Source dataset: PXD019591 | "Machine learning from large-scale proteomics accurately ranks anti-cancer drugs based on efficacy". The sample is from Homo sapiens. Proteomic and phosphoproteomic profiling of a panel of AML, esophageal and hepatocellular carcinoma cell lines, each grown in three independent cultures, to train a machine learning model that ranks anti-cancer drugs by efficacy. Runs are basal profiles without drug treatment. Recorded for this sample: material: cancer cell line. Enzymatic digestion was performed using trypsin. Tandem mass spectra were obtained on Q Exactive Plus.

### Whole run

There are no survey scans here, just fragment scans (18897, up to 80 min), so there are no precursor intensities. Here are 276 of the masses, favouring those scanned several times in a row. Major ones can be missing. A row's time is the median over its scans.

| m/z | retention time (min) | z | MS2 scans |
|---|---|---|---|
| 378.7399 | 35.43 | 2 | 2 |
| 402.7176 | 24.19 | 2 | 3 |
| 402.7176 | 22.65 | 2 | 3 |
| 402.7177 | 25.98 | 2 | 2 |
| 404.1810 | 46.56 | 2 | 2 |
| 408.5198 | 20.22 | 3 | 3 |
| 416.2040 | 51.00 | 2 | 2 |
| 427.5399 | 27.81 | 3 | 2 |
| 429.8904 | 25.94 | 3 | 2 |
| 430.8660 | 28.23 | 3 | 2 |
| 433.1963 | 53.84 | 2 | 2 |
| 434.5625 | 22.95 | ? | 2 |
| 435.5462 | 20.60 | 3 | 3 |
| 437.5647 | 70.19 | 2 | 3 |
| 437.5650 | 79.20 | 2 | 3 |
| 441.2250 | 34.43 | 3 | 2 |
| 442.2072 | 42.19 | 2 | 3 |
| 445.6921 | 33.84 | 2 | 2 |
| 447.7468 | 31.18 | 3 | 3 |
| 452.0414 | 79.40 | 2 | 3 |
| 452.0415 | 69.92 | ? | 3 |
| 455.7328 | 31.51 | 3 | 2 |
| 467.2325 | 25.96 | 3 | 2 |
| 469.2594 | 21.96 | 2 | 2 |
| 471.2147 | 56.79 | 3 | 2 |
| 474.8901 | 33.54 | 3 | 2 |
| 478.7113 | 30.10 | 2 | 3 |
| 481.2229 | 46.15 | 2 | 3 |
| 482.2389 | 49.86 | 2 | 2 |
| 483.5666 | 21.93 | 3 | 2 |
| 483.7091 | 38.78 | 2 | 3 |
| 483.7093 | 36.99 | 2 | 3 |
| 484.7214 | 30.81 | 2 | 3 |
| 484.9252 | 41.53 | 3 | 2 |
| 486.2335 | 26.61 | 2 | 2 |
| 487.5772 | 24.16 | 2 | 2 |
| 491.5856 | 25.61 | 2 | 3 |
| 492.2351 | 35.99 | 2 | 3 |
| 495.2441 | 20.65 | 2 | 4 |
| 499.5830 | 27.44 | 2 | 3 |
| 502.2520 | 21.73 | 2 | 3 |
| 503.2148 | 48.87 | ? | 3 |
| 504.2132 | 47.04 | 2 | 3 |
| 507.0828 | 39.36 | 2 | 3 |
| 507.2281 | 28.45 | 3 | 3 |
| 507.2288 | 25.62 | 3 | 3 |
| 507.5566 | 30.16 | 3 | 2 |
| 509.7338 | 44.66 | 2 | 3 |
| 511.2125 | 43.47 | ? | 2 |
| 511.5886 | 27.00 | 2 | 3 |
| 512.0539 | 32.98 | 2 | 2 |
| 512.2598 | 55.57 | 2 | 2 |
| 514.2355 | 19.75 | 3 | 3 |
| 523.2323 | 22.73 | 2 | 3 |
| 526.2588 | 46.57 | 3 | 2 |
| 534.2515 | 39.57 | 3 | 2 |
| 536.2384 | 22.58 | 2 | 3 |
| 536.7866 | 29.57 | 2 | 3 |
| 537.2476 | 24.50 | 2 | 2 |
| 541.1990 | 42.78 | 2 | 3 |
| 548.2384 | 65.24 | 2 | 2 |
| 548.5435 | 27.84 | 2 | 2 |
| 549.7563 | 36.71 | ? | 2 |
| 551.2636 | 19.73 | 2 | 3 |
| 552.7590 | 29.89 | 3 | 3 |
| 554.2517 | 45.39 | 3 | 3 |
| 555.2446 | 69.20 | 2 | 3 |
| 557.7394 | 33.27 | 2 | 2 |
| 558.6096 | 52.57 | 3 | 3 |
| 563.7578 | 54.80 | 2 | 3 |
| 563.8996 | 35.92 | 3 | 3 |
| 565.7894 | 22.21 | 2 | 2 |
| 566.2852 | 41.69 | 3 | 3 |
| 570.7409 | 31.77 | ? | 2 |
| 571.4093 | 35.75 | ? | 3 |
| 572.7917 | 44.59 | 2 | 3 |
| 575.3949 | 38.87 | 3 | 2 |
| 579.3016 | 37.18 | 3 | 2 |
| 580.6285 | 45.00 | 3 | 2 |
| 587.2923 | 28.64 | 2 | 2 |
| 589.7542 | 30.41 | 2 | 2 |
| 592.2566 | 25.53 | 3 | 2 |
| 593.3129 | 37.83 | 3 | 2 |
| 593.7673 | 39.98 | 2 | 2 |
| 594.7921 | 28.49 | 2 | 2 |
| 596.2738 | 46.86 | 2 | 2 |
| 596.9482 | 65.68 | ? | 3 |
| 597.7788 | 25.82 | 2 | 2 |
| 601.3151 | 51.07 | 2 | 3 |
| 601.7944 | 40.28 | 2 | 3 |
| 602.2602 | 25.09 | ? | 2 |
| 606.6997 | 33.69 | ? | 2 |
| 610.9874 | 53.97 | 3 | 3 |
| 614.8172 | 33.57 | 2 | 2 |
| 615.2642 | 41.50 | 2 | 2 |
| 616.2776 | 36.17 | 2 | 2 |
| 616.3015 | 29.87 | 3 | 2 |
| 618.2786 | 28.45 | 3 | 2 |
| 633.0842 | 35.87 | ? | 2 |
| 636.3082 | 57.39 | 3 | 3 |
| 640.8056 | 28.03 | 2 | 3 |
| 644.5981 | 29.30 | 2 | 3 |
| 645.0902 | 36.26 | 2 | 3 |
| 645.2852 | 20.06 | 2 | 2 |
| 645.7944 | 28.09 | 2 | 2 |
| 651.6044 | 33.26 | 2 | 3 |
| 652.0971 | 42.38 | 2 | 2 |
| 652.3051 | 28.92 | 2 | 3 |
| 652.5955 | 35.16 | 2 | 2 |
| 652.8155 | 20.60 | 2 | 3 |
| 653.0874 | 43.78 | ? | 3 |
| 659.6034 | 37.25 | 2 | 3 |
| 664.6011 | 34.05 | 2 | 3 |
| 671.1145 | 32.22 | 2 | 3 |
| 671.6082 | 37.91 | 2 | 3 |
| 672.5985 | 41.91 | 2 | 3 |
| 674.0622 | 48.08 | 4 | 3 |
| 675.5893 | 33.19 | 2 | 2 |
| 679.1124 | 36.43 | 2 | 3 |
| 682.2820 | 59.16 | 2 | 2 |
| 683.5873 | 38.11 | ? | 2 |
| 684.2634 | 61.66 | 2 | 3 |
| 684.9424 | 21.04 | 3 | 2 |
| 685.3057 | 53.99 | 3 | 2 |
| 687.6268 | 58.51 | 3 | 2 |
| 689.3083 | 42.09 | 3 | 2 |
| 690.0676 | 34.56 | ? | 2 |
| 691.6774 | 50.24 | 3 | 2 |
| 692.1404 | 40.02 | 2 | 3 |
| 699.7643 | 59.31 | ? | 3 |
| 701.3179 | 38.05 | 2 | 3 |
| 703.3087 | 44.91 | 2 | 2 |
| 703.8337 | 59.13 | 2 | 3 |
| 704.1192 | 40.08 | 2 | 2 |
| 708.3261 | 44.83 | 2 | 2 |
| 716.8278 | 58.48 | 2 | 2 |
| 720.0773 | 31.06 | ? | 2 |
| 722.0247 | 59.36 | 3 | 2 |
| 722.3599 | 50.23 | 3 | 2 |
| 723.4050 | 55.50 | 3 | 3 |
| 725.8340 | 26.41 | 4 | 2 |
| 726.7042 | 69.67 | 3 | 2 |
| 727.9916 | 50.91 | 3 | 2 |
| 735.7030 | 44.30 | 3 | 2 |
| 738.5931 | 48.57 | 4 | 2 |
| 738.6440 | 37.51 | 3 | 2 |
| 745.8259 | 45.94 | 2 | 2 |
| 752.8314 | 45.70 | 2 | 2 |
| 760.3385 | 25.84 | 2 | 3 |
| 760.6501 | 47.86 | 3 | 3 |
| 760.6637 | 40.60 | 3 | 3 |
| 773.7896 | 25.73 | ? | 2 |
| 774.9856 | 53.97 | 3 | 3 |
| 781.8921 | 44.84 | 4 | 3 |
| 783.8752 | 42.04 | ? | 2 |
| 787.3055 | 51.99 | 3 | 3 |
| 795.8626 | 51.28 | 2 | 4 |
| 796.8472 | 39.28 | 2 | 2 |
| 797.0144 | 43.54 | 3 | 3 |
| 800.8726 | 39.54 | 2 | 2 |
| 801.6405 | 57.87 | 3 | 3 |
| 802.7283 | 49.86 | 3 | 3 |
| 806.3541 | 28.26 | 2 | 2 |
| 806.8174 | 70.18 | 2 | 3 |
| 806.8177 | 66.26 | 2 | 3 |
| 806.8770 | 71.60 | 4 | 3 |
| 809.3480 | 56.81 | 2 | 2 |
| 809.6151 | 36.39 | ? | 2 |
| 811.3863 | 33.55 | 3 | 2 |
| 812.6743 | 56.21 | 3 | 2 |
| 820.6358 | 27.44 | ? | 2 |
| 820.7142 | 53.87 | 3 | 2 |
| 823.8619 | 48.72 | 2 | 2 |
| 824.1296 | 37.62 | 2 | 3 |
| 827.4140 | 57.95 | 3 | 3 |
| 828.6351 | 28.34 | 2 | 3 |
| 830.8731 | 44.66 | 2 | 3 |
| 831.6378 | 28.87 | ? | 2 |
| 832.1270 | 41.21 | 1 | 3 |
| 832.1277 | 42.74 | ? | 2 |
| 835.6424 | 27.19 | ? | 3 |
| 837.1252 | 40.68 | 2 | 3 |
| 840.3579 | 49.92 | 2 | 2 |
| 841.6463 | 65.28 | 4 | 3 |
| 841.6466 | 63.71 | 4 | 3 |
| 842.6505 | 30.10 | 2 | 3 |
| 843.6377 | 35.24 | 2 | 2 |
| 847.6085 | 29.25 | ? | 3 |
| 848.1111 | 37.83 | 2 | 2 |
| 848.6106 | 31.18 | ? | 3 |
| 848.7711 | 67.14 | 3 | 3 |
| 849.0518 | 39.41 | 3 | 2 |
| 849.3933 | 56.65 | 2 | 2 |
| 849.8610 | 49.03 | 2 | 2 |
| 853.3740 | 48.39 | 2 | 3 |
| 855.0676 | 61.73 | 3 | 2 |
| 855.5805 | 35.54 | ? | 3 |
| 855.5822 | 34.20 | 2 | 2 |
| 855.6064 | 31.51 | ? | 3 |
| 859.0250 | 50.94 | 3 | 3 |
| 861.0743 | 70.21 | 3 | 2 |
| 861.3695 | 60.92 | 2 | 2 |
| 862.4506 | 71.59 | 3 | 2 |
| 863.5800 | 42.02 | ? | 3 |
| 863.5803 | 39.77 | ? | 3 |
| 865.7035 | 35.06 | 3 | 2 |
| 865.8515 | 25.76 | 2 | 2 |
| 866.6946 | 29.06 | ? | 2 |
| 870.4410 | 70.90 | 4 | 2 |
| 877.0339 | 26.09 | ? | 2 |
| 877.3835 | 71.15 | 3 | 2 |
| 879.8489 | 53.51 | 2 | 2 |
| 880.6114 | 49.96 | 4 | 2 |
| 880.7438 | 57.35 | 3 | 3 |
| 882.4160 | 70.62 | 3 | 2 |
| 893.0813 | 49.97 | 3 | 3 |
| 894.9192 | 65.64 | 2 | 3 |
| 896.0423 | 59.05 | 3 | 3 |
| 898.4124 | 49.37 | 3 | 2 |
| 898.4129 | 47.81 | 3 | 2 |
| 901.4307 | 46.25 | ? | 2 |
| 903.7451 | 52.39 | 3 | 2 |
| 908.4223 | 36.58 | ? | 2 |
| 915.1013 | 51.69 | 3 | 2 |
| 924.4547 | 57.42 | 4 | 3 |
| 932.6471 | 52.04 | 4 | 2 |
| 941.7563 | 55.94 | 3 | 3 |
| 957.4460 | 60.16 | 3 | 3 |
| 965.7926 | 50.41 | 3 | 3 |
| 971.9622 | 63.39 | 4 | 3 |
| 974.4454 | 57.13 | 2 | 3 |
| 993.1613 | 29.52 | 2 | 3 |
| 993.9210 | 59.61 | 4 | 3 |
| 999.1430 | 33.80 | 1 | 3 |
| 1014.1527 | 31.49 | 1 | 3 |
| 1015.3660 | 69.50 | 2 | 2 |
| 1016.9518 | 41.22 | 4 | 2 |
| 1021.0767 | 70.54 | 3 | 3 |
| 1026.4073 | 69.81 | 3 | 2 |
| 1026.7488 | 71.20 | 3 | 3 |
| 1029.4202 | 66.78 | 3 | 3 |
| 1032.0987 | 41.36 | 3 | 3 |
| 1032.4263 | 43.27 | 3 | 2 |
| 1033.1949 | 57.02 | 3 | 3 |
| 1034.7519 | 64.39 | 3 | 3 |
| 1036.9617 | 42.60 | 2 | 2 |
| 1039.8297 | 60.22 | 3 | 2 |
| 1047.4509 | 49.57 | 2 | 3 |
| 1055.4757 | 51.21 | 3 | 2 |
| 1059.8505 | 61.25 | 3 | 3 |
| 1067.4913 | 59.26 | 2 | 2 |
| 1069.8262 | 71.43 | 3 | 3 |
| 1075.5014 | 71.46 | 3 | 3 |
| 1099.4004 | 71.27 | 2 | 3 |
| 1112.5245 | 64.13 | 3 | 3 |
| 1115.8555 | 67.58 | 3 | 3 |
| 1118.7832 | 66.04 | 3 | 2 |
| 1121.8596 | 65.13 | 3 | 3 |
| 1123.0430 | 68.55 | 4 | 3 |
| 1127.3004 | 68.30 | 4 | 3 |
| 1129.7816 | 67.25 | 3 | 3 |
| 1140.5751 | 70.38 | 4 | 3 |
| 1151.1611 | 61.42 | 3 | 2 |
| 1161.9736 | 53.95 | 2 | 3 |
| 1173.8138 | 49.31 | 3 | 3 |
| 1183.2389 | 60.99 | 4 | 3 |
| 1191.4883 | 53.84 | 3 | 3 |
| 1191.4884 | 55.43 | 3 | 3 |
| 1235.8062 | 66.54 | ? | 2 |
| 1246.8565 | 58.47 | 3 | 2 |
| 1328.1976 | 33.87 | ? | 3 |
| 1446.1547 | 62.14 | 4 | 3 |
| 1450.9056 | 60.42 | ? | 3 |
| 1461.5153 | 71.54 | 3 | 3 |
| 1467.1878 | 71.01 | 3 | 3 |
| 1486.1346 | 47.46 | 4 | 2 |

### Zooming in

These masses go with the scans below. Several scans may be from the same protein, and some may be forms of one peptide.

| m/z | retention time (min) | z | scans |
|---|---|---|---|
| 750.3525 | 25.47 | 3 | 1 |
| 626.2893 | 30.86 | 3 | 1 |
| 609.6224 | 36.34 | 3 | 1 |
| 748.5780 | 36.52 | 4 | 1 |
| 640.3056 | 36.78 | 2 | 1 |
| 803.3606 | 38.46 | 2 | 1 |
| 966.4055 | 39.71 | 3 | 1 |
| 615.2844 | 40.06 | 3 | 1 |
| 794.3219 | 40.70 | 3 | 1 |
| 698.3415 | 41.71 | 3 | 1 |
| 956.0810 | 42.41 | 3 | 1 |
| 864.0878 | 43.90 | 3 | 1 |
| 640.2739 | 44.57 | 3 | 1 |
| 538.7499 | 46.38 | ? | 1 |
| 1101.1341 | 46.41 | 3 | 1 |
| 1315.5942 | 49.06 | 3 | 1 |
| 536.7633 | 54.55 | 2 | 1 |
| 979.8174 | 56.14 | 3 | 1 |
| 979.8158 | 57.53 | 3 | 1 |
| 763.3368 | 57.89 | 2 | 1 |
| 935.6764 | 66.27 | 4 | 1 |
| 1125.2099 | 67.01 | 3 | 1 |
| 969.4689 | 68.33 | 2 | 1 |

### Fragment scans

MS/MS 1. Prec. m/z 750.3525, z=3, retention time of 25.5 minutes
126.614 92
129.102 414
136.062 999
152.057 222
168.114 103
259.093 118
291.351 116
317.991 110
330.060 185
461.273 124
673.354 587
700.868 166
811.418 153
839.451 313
Interpreted peaks: 129.102: y1-18 | 259.093: b2 | 461.273: y4 | 673.354: y6 | 839.451: y16-98^2+
Interpretation: EETNGPSNQKPVKS[Phospho]PDNSIK (weak, 50%); EETNGPS[Phospho]NQKPVKSPDNSIK (very weak, 10%)
The fragments leave the site open.
Source protein: REST corepressor 1 (RCOR1, Q9UKL0), if the peptide is right

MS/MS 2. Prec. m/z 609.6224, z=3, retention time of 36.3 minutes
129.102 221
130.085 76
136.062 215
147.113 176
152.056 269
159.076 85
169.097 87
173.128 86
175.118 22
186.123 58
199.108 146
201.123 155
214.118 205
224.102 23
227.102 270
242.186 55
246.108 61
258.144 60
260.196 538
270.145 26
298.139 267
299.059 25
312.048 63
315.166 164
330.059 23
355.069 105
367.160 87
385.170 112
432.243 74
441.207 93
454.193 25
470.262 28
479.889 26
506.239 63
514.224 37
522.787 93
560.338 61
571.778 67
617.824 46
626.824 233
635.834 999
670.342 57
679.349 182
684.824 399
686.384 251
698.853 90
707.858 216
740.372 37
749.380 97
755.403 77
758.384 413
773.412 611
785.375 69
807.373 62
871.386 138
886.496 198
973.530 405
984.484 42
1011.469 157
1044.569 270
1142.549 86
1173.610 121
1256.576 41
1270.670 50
Interpreted peaks: 129.102: y1-18 | 130.085: y1-17 | 147.113: y1 | 159.076: TG internal | 173.128: VT-28 internal | 186.123: a3 | 199.108: PE-28 internal | 201.123: VT internal | 214.118: b3 | 227.102: PE internal | 242.186: y2-18 | 246.108: TGS internal | 258.144: GVT internal | 260.196: y2 | 298.139: PEA internal | 315.166: b4 | 385.170: SPEA internal | 432.243: y4 | 441.207: b6-18 | 522.787: y11-98^2+ | 560.338: y5 | 571.778: y11^2+ | 635.834: y13-98^2+ | 679.349: y14-98^2+ | 684.824: y13^2+ | 686.384: y7-98 | 707.858: y15-98^2+ | 758.384: y16-98^2+ | 773.412: y8-98 | 807.373: y16^2+ | 871.386: y8 | 886.496: y9-98 | 973.530: y10-98 | 984.484: y9 | 1044.569: y11-98 | 1142.549: y11 | 1173.610: y12-98 | 1270.670: y13-98
Interpretation: GGVTGSPEASISGS[Phospho]KGDLK (strong, 95%); GGVTGSPEASIS[Phospho]GSKGDLK (very weak, 5%)
The fragments leave the site open.
Source protein: Neuroblast differentiation-associated protein AHNAK (AHNAK, Q09666)

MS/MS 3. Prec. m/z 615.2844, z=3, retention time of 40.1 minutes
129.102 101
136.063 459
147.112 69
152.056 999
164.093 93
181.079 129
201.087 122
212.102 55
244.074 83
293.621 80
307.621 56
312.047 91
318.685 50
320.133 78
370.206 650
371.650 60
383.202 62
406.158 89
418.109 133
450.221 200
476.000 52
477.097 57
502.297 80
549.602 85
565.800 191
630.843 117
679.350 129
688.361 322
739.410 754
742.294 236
Interpreted peaks: nothing assigned
Interpretation: no peptide assigned

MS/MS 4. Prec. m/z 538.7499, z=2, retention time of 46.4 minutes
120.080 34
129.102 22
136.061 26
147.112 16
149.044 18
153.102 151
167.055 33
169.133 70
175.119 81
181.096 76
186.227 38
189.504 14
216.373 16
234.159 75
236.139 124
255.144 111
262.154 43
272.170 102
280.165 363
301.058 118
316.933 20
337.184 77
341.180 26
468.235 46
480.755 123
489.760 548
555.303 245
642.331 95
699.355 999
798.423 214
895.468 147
Interpreted peaks: 175.119: y1 | 181.096: b2-98 | 255.144: y2-17 | 272.170: y2 | 280.165: b3-98 | 337.184: b4-98 | 341.180: y6-18^2+ | 489.760: p-98^2+ | 555.303: y4 | 642.331: y5 | 699.355: y6 | 798.423: y7 | 895.468: y8
Interpretation: T[Phospho]PVGSPWPR (very strong, 99%)
Source protein: Ras-related protein Rab-34, isoform NARR (RAB34, P0DI83)

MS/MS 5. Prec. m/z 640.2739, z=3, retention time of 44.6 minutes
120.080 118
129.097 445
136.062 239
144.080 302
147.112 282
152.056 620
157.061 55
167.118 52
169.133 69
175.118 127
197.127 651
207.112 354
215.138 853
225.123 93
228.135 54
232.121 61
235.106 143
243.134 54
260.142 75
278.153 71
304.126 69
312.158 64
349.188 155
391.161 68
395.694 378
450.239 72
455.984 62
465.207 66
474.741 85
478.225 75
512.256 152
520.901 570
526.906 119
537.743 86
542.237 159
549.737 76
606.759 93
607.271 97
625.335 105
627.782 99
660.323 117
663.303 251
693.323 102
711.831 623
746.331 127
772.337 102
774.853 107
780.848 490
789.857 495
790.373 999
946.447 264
Interpreted peaks: 120.080: imm(F) | 147.112: y1 | 215.138: a2 | 225.123: b2-18 | 243.134: b2 | 260.142: y2-18 | 278.153: y2 | 312.158: b3-18 | 349.188: y3 | 478.225: y4 | 549.737: y9^2+ | 607.271: y5 | 627.782: y10^2+ | 663.303: y11^2+ | 711.831: y12^2+ | 746.331: y13-98^2+ | 772.337: b14-98^2+ | 789.857: y14-98^2+
Interpretation: EISS[Phospho]PARPC[Carbamidomethyl]SFEEAMK (strong, 95%)
Source protein: Nuclear factor of activated T-cells 5 (NFAT5, O94916)

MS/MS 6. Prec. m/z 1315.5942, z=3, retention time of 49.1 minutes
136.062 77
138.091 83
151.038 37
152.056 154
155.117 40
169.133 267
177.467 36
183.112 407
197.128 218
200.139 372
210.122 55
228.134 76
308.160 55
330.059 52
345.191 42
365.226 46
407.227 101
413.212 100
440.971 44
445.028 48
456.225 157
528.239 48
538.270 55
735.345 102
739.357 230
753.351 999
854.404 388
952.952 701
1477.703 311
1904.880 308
Interpreted peaks: 169.133: VP-28 internal | 197.128: VP internal | 200.139: a2 | 210.122: b2-18 | 228.134: b2 | 308.160: b3-17 | 407.227: b4-17 | 413.212: y3 | 456.225: PVMQ internal | 528.239: y4 | 538.270: b5-17 | 735.345: y6-18 | 739.357: y13^2+ | 753.351: y6 | 854.404: y7 | 952.952: y18-98^2+ | 1477.703: y13 | 1904.880: y18-98
Interpretation: QVPVMQGTGMQGASIQGGSQPGGFS[Phospho]PGQNQVTPQDHEK (weak, 60%)
Source protein: Cleavage stimulation factor subunit 2 (CSTF2, P33240), if the peptide is right

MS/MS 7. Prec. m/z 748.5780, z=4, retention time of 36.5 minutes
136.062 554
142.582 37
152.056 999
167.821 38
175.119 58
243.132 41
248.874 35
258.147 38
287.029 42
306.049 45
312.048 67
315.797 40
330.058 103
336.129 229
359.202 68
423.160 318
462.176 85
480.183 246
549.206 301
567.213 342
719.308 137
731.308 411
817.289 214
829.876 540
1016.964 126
Interpreted peaks: 175.119: y1 | 359.202: y3 | 480.183: y9^2+ | 719.308: y7-98 | 817.289: y7 | 829.876: b18-18^2+ | 1016.964: b22^2+
Interpretation: ESSAAQAGSHATHPGTSVLEGGAAGSM[Oxidation]S[Phospho]PSR (weak, 50%); ESSAAQAGSHATHPGTSVLEGGAAGS[Phospho]M[Oxidation]SPSR (very weak, 5%)
The fragments leave the site open.
Source protein: NHS-like protein 1 (NHSL1, Q5SYE7), if the peptide is right

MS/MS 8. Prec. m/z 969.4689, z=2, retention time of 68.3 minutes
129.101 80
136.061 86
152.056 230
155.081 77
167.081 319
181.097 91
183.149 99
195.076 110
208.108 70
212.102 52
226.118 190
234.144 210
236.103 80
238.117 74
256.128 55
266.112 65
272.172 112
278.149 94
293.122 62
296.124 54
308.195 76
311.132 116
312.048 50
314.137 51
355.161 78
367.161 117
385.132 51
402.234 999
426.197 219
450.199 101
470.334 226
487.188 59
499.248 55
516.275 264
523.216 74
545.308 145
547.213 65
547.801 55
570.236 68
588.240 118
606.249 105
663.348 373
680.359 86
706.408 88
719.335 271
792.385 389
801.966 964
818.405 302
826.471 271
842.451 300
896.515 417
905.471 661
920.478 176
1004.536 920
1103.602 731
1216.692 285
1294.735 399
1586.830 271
Interpreted peaks: 129.101: y1-18 | 155.081: PG internal | 212.102: NP internal | 234.144: y2 | 238.117: PAS-18 internal | 256.128: PAS internal | 311.132: b4-98 | 367.161: PGPD internal | 402.234: y4 | 499.248: y5-17 | 516.275: y5 | 523.216: b6-98 | 663.348: y6 | 792.385: y7 | 842.451: y16^2+ | 905.471: y8 | 920.478: p-98^2+ | 1004.536: y9 | 1103.602: y10 | 1216.692: y11 | 1586.830: y15
Interpretation: SS[Phospho]PGPDTLVVLEFNPASK (moderate, 70%); S[Phospho]SPGPDTLVVLEFNPASK (very weak, 25%)
The fragments leave the site open.
Source protein: Katanin-interacting protein (KATNIP, O60303)

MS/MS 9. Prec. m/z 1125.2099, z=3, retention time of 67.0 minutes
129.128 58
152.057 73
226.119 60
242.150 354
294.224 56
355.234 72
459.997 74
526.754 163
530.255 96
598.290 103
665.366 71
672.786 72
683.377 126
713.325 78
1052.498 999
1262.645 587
Interpreted peaks: 242.150: b3 | 355.234: b4 | 526.754: y9^2+ | 598.290: y5 | 665.366: b7-18 | 683.377: b7 | 713.325: y6 | 1052.498: y9 | 1262.645: y11
Interpretation: LAGLEQAILS[Phospho]PGQNSGNYFAPIPLEDHAENK (very weak, 35%); LAGLEQAILSPGQNSGNY[Phospho]FAPIPLEDHAENK (very weak, 10%); LAGLEQAILSPGQNS[Phospho]GNYFAPIPLEDHAENK (very weak, 10%)
The fragments leave the site open.
Source protein: Eukaryotic translation initiation factor 4E transporter (EIF4ENIF1, Q9NRA8), if the peptide is right

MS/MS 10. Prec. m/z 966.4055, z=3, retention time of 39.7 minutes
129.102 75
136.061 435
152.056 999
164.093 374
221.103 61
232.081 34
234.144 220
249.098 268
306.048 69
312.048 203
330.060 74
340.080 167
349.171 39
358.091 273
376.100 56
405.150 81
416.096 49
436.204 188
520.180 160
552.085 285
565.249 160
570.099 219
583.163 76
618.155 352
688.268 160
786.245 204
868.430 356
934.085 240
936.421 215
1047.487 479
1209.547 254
Interpreted peaks: 129.102: y1-18 | 221.103: a2 | 234.144: y2 | 249.098: b2 | 349.171: y3 | 405.150: b4-98 | 416.096: b3 | 436.204: y4 | 520.180: b5-98 | 565.249: y5 | 618.155: b5 | 786.245: b7-18 | 936.421: y9 | 1047.487: y21^2+ | 1209.547: y12
Interpretation: [Gln->pyro-Glu]-QHS[Phospho]SDSVSSINSATSHSSVGSNIESDSK (moderate, 70%); [Gln->pyro-Glu]-QHSS[Phospho]DSVSSINSATSHSSVGSNIESDSK (very weak, 15%)
The fragments leave the site open.
Source protein: Neuron navigator 2 (NAV2, Q8IVL1)

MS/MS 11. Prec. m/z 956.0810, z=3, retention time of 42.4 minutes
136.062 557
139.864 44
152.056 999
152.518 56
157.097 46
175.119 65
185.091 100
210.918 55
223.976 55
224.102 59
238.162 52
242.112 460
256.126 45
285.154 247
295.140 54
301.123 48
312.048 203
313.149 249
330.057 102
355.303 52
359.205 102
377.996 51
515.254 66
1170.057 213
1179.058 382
Interpreted peaks: 157.097: a2 | 175.119: y1 | 185.091: b2 | 224.102: b3-18 | 242.112: b3 | 256.126: APS internal | 285.154: a4 | 295.140: b4-18 | 313.149: b4 | 359.205: y3 | 515.254: y5-98
Interpretation: SPGAPSAGEAEARPSPSTT[Phospho]PLPDSS[Phospho]PSR (very weak, 15%); SPGAPSAGEAEARPS[Phospho]PSTTPLPDSS[Phospho]PSR (very weak, 15%)
The fragments leave the site open.
Source protein: NHS-like protein 1 (NHSL1, Q5SYE7), if the peptide is right

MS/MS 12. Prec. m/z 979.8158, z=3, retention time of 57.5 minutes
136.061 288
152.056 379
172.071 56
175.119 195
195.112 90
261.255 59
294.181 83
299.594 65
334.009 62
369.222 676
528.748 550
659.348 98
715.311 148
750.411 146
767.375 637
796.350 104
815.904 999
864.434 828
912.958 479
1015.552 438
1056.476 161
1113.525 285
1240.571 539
Interpreted peaks: 175.119: y1 | 195.112: PP internal | 294.181: PPV internal | 528.748: y9^2+ | 715.311: y6 | 750.411: b8-98 | 767.375: y14^2+ | 815.904: y15^2+ | 864.434: y16^2+ | 912.958: y17^2+ | 1015.552: b11-98 | 1056.476: y9 | 1113.525: b11 | 1240.571: y11
Interpretation: KLDPAVGS[Phospho]PPAPPPPPVPSPPFPC[Carbamidomethyl]PADR (strong, 90%)
Source protein: NHS-like protein 1 (NHSL1, Q5SYE7)

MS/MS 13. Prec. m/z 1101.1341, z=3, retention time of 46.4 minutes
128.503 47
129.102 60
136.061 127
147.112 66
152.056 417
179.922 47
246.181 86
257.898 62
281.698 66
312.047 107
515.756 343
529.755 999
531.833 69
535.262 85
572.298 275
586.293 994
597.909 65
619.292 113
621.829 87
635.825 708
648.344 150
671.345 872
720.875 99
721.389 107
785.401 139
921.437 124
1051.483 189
Interpreted peaks: nothing assigned
Interpretation: none found

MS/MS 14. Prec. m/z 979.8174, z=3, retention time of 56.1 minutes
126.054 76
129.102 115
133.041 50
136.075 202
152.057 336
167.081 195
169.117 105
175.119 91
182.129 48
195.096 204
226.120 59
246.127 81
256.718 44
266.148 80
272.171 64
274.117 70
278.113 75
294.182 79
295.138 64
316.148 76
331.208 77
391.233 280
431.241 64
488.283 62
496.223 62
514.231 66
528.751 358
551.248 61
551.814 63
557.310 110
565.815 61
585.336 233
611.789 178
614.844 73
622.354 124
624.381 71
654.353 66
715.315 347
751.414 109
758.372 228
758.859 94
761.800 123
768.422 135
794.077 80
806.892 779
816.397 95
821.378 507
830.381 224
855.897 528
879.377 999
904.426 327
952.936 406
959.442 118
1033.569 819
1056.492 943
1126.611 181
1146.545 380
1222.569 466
Same precursor as scan 12. A modification may sit on another residue here, which would move the fragments between the two sites. Shared peaks include scan 12's y1, y6, y9 and y9^2+.
Interpreted peaks: 133.041: imm(C(cam)) | 175.119: y1 | 266.148: PPA internal | 294.182: PPV internal | 391.233: PPPV internal | 528.751: y9^2+ | 557.310: b12-17^2+ | 565.815: b12^2+ | 585.336: PPPPPV internal | 611.789: y11-98^2+ | 624.381: b6 | 654.353: b14-17^2+ | 715.315: y6 | 751.414: b16-17^2+ | 758.372: y14-98^2+ | 768.422: b8 | 806.892: y15-98^2+ | 855.897: y15^2+ | 904.426: y16^2+ | 952.936: y17^2+ | 959.442: y8 | 1033.569: b11 | 1056.492: y9 | 1222.569: y11-98
Interpretation: KLDPAVGSPPAPPPPPVPS[Phospho]PPFPC[Carbamidomethyl]PADR (strong, 90%)
Source protein: NHS-like protein 1 (NHSL1, Q5SYE7)

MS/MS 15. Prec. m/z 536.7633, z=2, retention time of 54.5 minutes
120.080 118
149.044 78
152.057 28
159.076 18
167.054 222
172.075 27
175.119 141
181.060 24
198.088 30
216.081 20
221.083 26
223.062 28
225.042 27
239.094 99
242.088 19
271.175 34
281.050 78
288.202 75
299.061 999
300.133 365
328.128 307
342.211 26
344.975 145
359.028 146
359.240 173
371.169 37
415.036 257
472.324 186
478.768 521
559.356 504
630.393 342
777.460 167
Interpreted peaks: 120.080: imm(F) | 175.119: y1 | 198.088: b2-98 | 271.175: y2-17 | 288.202: y2 | 342.211: y3-17 | 359.240: y3 | 472.324: y4 | 559.356: y5 | 630.393: y6 | 777.460: y7
Interpretation: QS[Phospho]FASLALR (very strong, 99%)
Source protein: Ankyrin-3 (ANK3, Q12955)

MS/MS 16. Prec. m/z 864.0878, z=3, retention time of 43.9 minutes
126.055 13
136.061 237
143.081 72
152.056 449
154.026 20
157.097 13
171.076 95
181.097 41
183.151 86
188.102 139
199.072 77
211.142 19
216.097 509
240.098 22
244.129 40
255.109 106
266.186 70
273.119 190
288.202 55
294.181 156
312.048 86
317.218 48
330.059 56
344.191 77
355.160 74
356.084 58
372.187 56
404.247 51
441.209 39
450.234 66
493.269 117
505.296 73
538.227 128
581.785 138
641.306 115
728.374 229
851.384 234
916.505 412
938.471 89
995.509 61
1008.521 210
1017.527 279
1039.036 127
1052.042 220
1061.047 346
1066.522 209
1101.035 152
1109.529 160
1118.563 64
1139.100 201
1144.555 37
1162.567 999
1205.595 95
Interpreted peaks: 157.097: GV internal | 188.102: a2 | 199.072: b2-17 | 216.097: b2 | 244.129: GVS internal | 255.109: b3-18 | 273.119: b3 | 317.218: y3 | 344.191: a4 | 355.160: b4-17 | 372.187: b4 | 404.247: y4 | 441.209: b5-18 | 493.269: y10-98^2+ | 505.296: y5 | 641.306: y12^2+ | 916.505: y9 | 1017.527: y21-98^2+ | 1061.047: y22-98^2+ | 1066.522: y21^2+ | 1101.035: y22-18^2+ | 1139.100: y24-98^2+
Interpretation: NTGVSPASRPSPGTPTS[Phospho]PSNLTSGLK (strong, 85%)
Source protein: Regulation of nuclear pre-mRNA domain-containing protein 2 (RPRD2, Q5VT52)

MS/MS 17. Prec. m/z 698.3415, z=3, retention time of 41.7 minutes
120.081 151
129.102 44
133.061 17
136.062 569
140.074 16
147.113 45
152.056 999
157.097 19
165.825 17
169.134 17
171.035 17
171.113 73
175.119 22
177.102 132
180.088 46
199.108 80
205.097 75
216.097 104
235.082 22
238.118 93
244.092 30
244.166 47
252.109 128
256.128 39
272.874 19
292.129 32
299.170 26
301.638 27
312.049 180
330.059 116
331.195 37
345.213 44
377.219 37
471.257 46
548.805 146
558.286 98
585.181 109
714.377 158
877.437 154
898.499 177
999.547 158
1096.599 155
Interpreted peaks: 129.102: y1-18 | 147.113: y1 | 157.097: y3-18^2+ | 235.082: b2-17 | 238.118: PTG-18 internal | 244.166: y2 | 252.109: b2 | 256.128: PTG internal | 301.638: b6-98^2+ | 331.195: y3 | 548.805: y12^2+ | 585.181: b5-18 | 898.499: y10 | 999.547: y11 | 1096.599: y12
Interpretation: NHS[Phospho]PSPPVTPTGAAPSLASPK (moderate, 65%); NHSPS[Phospho]PPVTPTGAAPSLASPK (very weak, 25%)
The fragments leave the site open.
Source protein: NHS-like protein 1 (NHSL1, Q5SYE7)

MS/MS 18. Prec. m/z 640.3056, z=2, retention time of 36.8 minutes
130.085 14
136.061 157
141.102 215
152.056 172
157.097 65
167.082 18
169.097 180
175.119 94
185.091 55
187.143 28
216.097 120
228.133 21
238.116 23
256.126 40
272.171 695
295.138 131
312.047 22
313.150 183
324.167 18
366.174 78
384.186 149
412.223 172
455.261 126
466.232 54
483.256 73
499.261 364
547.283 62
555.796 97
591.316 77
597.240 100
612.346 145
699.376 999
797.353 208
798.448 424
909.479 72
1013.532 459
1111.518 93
Interpreted peaks: 141.102: a2 | 157.097: PS-28 internal | 167.082: PS-18 internal | 169.097: b2 | 175.119: y1 | 185.091: PS internal | 216.097: SQ internal | 228.133: a3 | 238.116: b3-18 | 256.126: b3 | 272.171: y2 | 295.138: PSQ-18 internal | 313.150: PSQ internal | 366.174: b4-18 | 384.186: b4 | 455.261: a5 | 466.232: b5-17 | 483.256: b5 | 499.261: y5-98 | 555.796: y11-98^2+ | 591.316: p-98^2+ | 597.240: y5 | 612.346: y6-98 | 699.376: y7-98 | 797.353: y7 | 798.448: y8-98 | 1013.532: y10-98 | 1111.518: y10
Interpretation: APSQVSISAS[Phospho]PR (strong, 95%)
Source protein: Neuron navigator 2 (NAV2, Q8IVL1)

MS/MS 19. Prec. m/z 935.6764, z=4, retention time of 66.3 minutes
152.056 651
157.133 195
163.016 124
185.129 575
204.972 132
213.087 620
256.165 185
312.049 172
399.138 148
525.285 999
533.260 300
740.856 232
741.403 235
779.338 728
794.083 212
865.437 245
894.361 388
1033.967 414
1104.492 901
Interpreted peaks: 157.133: a2 | 185.129: b2 | 213.087: PD internal | 256.165: b3 | 525.285: b10-98^2+ | 533.260: y4 | 740.856: y13-98^2+ | 741.403: b7 | 779.338: y6 | 894.361: y7 | 1104.492: y9
Interpretation: LAALKDEPQT[Phospho]VPDVPSFGESPPLS[Phospho]PIDMDTQER (weak, 45%); LAALKDEPQTVPDVPSFGES[Phospho]PPLS[Phospho]PIDMDTQER (very weak, 30%); LAALKDEPQTVPDVPS[Phospho]FGESPPLS[Phospho]PIDMDTQER (very weak, 5%)
The fragments leave the site open.
Source protein: Transcription factor JunD (JUND, P17535)

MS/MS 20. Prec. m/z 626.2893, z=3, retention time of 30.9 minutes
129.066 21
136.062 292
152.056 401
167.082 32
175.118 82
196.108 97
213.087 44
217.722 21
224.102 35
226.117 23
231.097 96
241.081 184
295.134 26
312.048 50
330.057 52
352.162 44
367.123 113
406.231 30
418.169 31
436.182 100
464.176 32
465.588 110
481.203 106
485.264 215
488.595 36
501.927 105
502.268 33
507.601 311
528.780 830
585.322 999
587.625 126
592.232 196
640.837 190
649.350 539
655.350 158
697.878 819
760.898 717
Interpreted peaks: 175.118: y1 | 226.117: PQ internal | 231.097: a2 | 241.081: b2-18 | 406.231: y7^2+ | 485.264: y9^2+ | 528.780: y10^2+ | 585.322: y11^2+ | 640.837: y12-17^2+ | 649.350: y12^2+ | 655.350: y6 | 697.878: y13^2+ | 760.898: y15-98^2+
Interpretation: EEGS[Phospho]PQLSSARPSPAQR (very strong, 99%)
Source protein: Pleckstrin homology domain-containing family G member 1 (PLEKHG1, Q9ULL1)

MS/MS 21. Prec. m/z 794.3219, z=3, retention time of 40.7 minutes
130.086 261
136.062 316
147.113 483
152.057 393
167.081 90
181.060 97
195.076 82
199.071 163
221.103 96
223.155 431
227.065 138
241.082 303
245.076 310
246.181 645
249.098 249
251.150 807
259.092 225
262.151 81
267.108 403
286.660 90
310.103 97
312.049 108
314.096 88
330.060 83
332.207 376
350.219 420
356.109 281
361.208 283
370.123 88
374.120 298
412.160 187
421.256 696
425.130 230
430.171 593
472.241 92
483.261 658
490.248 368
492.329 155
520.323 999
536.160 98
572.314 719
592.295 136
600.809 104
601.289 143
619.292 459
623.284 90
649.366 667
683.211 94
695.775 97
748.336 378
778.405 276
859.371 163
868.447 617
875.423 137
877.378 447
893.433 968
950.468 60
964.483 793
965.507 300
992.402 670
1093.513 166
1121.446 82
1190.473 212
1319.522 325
Interpreted peaks: 130.086: y1-17 | 147.113: y1 | 223.155: a2 | 227.065: ED-18 internal | 241.082: EE-18 internal | 245.076: ED internal | 246.181: y2 | 251.150: b2 | 259.092: EE internal | 332.207: b3-18 | 350.219: b3 | 356.109: EED-18 internal | 361.208: y3 | 374.120: EED internal | 421.256: b4 | 472.241: y4-18 | 490.248: y4 | 492.329: a5 | 520.323: b5 | 619.292: y5 | 649.366: b6 | 695.775: y12-98^2+ | 748.336: y6 | 778.405: b7 | 859.371: y7-18 | 875.423: b8-18 | 877.378: y7 | 893.433: b8 | 992.402: y8 | 1093.513: b10 | 1121.446: y9 | 1190.473: y10-98
Interpretation: HLVAVEEDAES[Phospho]EDEEEEDVK (very strong, 99%)
Source protein: Nucleophosmin (NPM1, P06748)

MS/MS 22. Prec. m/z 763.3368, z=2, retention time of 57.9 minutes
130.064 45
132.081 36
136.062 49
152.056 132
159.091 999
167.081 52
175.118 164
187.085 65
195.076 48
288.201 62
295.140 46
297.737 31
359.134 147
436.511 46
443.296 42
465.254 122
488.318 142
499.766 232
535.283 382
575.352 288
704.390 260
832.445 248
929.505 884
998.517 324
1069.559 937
Interpreted peaks: 159.091: imm(W) | 175.118: y1 | 288.201: y2 | 359.134: b3 | 465.254: y8^2+ | 488.318: y4 | 499.766: y9-98^2+ | 535.283: y10-98^2+ | 575.352: y5 | 704.390: y6 | 832.445: y7 | 929.505: y8 | 998.517: y9-98 | 1069.559: y10-98
Interpretation: DGWAS[Phospho]PQESSLLR (very strong, 99%)
Source protein: Pleckstrin homology domain-containing family G member 1 (PLEKHG1, Q9ULL1)

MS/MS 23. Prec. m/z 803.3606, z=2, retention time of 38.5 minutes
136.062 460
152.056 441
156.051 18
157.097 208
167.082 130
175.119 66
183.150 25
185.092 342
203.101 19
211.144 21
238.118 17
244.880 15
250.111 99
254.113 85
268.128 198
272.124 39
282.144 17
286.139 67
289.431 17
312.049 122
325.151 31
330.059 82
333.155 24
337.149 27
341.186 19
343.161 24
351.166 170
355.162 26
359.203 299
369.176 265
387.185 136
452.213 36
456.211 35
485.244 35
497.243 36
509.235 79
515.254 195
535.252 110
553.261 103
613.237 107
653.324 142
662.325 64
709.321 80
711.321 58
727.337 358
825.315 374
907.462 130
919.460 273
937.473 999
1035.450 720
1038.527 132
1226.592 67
Interpreted peaks: 157.097: a2 | 167.082: b2-18 | 175.119: y1 | 183.150: PL-28 internal | 185.092: b2 | 203.101: TT internal | 211.144: PL internal | 254.113: SPS-18 internal | 268.128: PST-18 internal | 272.124: SPS internal | 282.144: b3 | 286.139: PST internal | 351.166: b4-18 | 359.203: y3 | 369.176: b4 | 387.185: PSTT internal | 452.213: b5-18 | 515.254: y5-98 | 553.261: b6-18 | 613.237: y5 | 662.325: y13-98^2+ | 711.321: y13^2+ | 727.337: y7-98 | 825.315: y7 | 937.473: y9-98 | 1035.450: y9 | 1038.527: y10-98 | 1226.592: y12-98
Interpretation: PSPSTTPLPDSS[Phospho]PSR (strong, 85%); PSPSTTPLPDS[Phospho]SPSR (very weak, 15%)
The fragments leave the site open.
Source protein: NHS-like protein 1 (NHSL1, Q5SYE7)

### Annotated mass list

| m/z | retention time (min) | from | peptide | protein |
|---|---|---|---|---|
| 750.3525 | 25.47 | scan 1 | EETNGPSNQKPVKS[Phospho]PDNSIK (only a guess) | RCOR1, if the peptide is right |
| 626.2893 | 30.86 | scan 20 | EEGS[Phospho]PQLSSARPSPAQR | PLEKHG1 |
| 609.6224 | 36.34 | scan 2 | GGVTGSPEASISGS[Phospho]KGDLK (site uncertain) | AHNAK |
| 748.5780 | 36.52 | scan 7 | ESSAAQAGSHATHPGTSVLEGGAAGSM[Oxidation]S[Phospho]PSR (uncertain) | NHSL1, if the peptide is right |
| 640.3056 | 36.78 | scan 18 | APSQVSISAS[Phospho]PR | NAV2 |
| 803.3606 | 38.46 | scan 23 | PSPSTTPLPDSS[Phospho]PSR (site uncertain) | NHSL1 |
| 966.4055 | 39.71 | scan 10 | [Gln->pyro-Glu]-QHS[Phospho]SDSVSSINSATSHSSVGSNIESDSK (site uncertain) | NAV2 |
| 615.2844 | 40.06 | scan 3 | unknown | - |
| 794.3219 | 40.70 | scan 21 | HLVAVEEDAES[Phospho]EDEEEEDVK | NPM1 |
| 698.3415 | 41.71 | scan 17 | NHS[Phospho]PSPPVTPTGAAPSLASPK (site uncertain) | NHSL1 |
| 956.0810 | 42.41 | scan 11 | SPGAPSAGEAEARPSPSTT[Phospho]PLPDSS[Phospho]PSR (only a guess) | NHSL1, if the peptide is right |
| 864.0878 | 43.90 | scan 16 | NTGVSPASRPSPGTPTS[Phospho]PSNLTSGLK | RPRD2 |
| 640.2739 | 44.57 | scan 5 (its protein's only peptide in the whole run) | EISS[Phospho]PARPC[Carbamidomethyl]SFEEAMK | NFAT5 (rests on one peptide) |
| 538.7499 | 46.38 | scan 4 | T[Phospho]PVGSPWPR | RAB34 |
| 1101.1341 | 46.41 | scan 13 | unknown | - |
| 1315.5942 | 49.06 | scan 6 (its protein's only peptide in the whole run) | QVPVMQGTGMQGASIQGGSQPGGFS[Phospho]PGQNQVTPQDHEK (uncertain) | CSTF2, if the peptide is right (rests on one peptide) |
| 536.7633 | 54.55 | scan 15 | QS[Phospho]FASLALR | ANK3 |
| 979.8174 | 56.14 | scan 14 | KLDPAVGSPPAPPPPPVPS[Phospho]PPFPC[Carbamidomethyl]PADR | NHSL1 |
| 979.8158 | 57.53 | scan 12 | KLDPAVGS[Phospho]PPAPPPPPVPSPPFPC[Carbamidomethyl]PADR | NHSL1 |
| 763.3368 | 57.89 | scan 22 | DGWAS[Phospho]PQESSLLR | PLEKHG1 |
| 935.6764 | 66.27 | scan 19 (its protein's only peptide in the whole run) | LAALKDEPQT[Phospho]VPDVPSFGESPPLS[Phospho]PIDMDTQER (site uncertain) | JUND (rests on one peptide) |
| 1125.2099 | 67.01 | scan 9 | LAGLEQAILS[Phospho]PGQNSGNYFAPIPLEDHAENK (only a guess) | EIF4ENIF1, if the peptide is right |
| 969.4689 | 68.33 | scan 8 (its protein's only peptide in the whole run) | SS[Phospho]PGPDTLVVLEFNPASK (site uncertain) | KATNIP (rests on one peptide) |

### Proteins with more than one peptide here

- Scans 10 and 18: 2 peptides of Neuron navigator 2 (NAV2, Q8IVL1). These scans cover residues 1797-1824 and 1968-1979 of its 2488 residues.
- Scans 12, 14, 17 and 23: 3 peptides of NHS-like protein 1 (NHSL1, Q5SYE7). These scans cover residues 923-950, 1180-1194 and 1384-1404 of its 1610 residues. Scans 7 and 11 may belong here too.
- Scans 20 and 22: 2 peptides of Pleckstrin homology domain-containing family G member 1 (PLEKHG1, Q9ULL1). These scans cover residues 494-510 and 1057-1069 of its 1385 residues.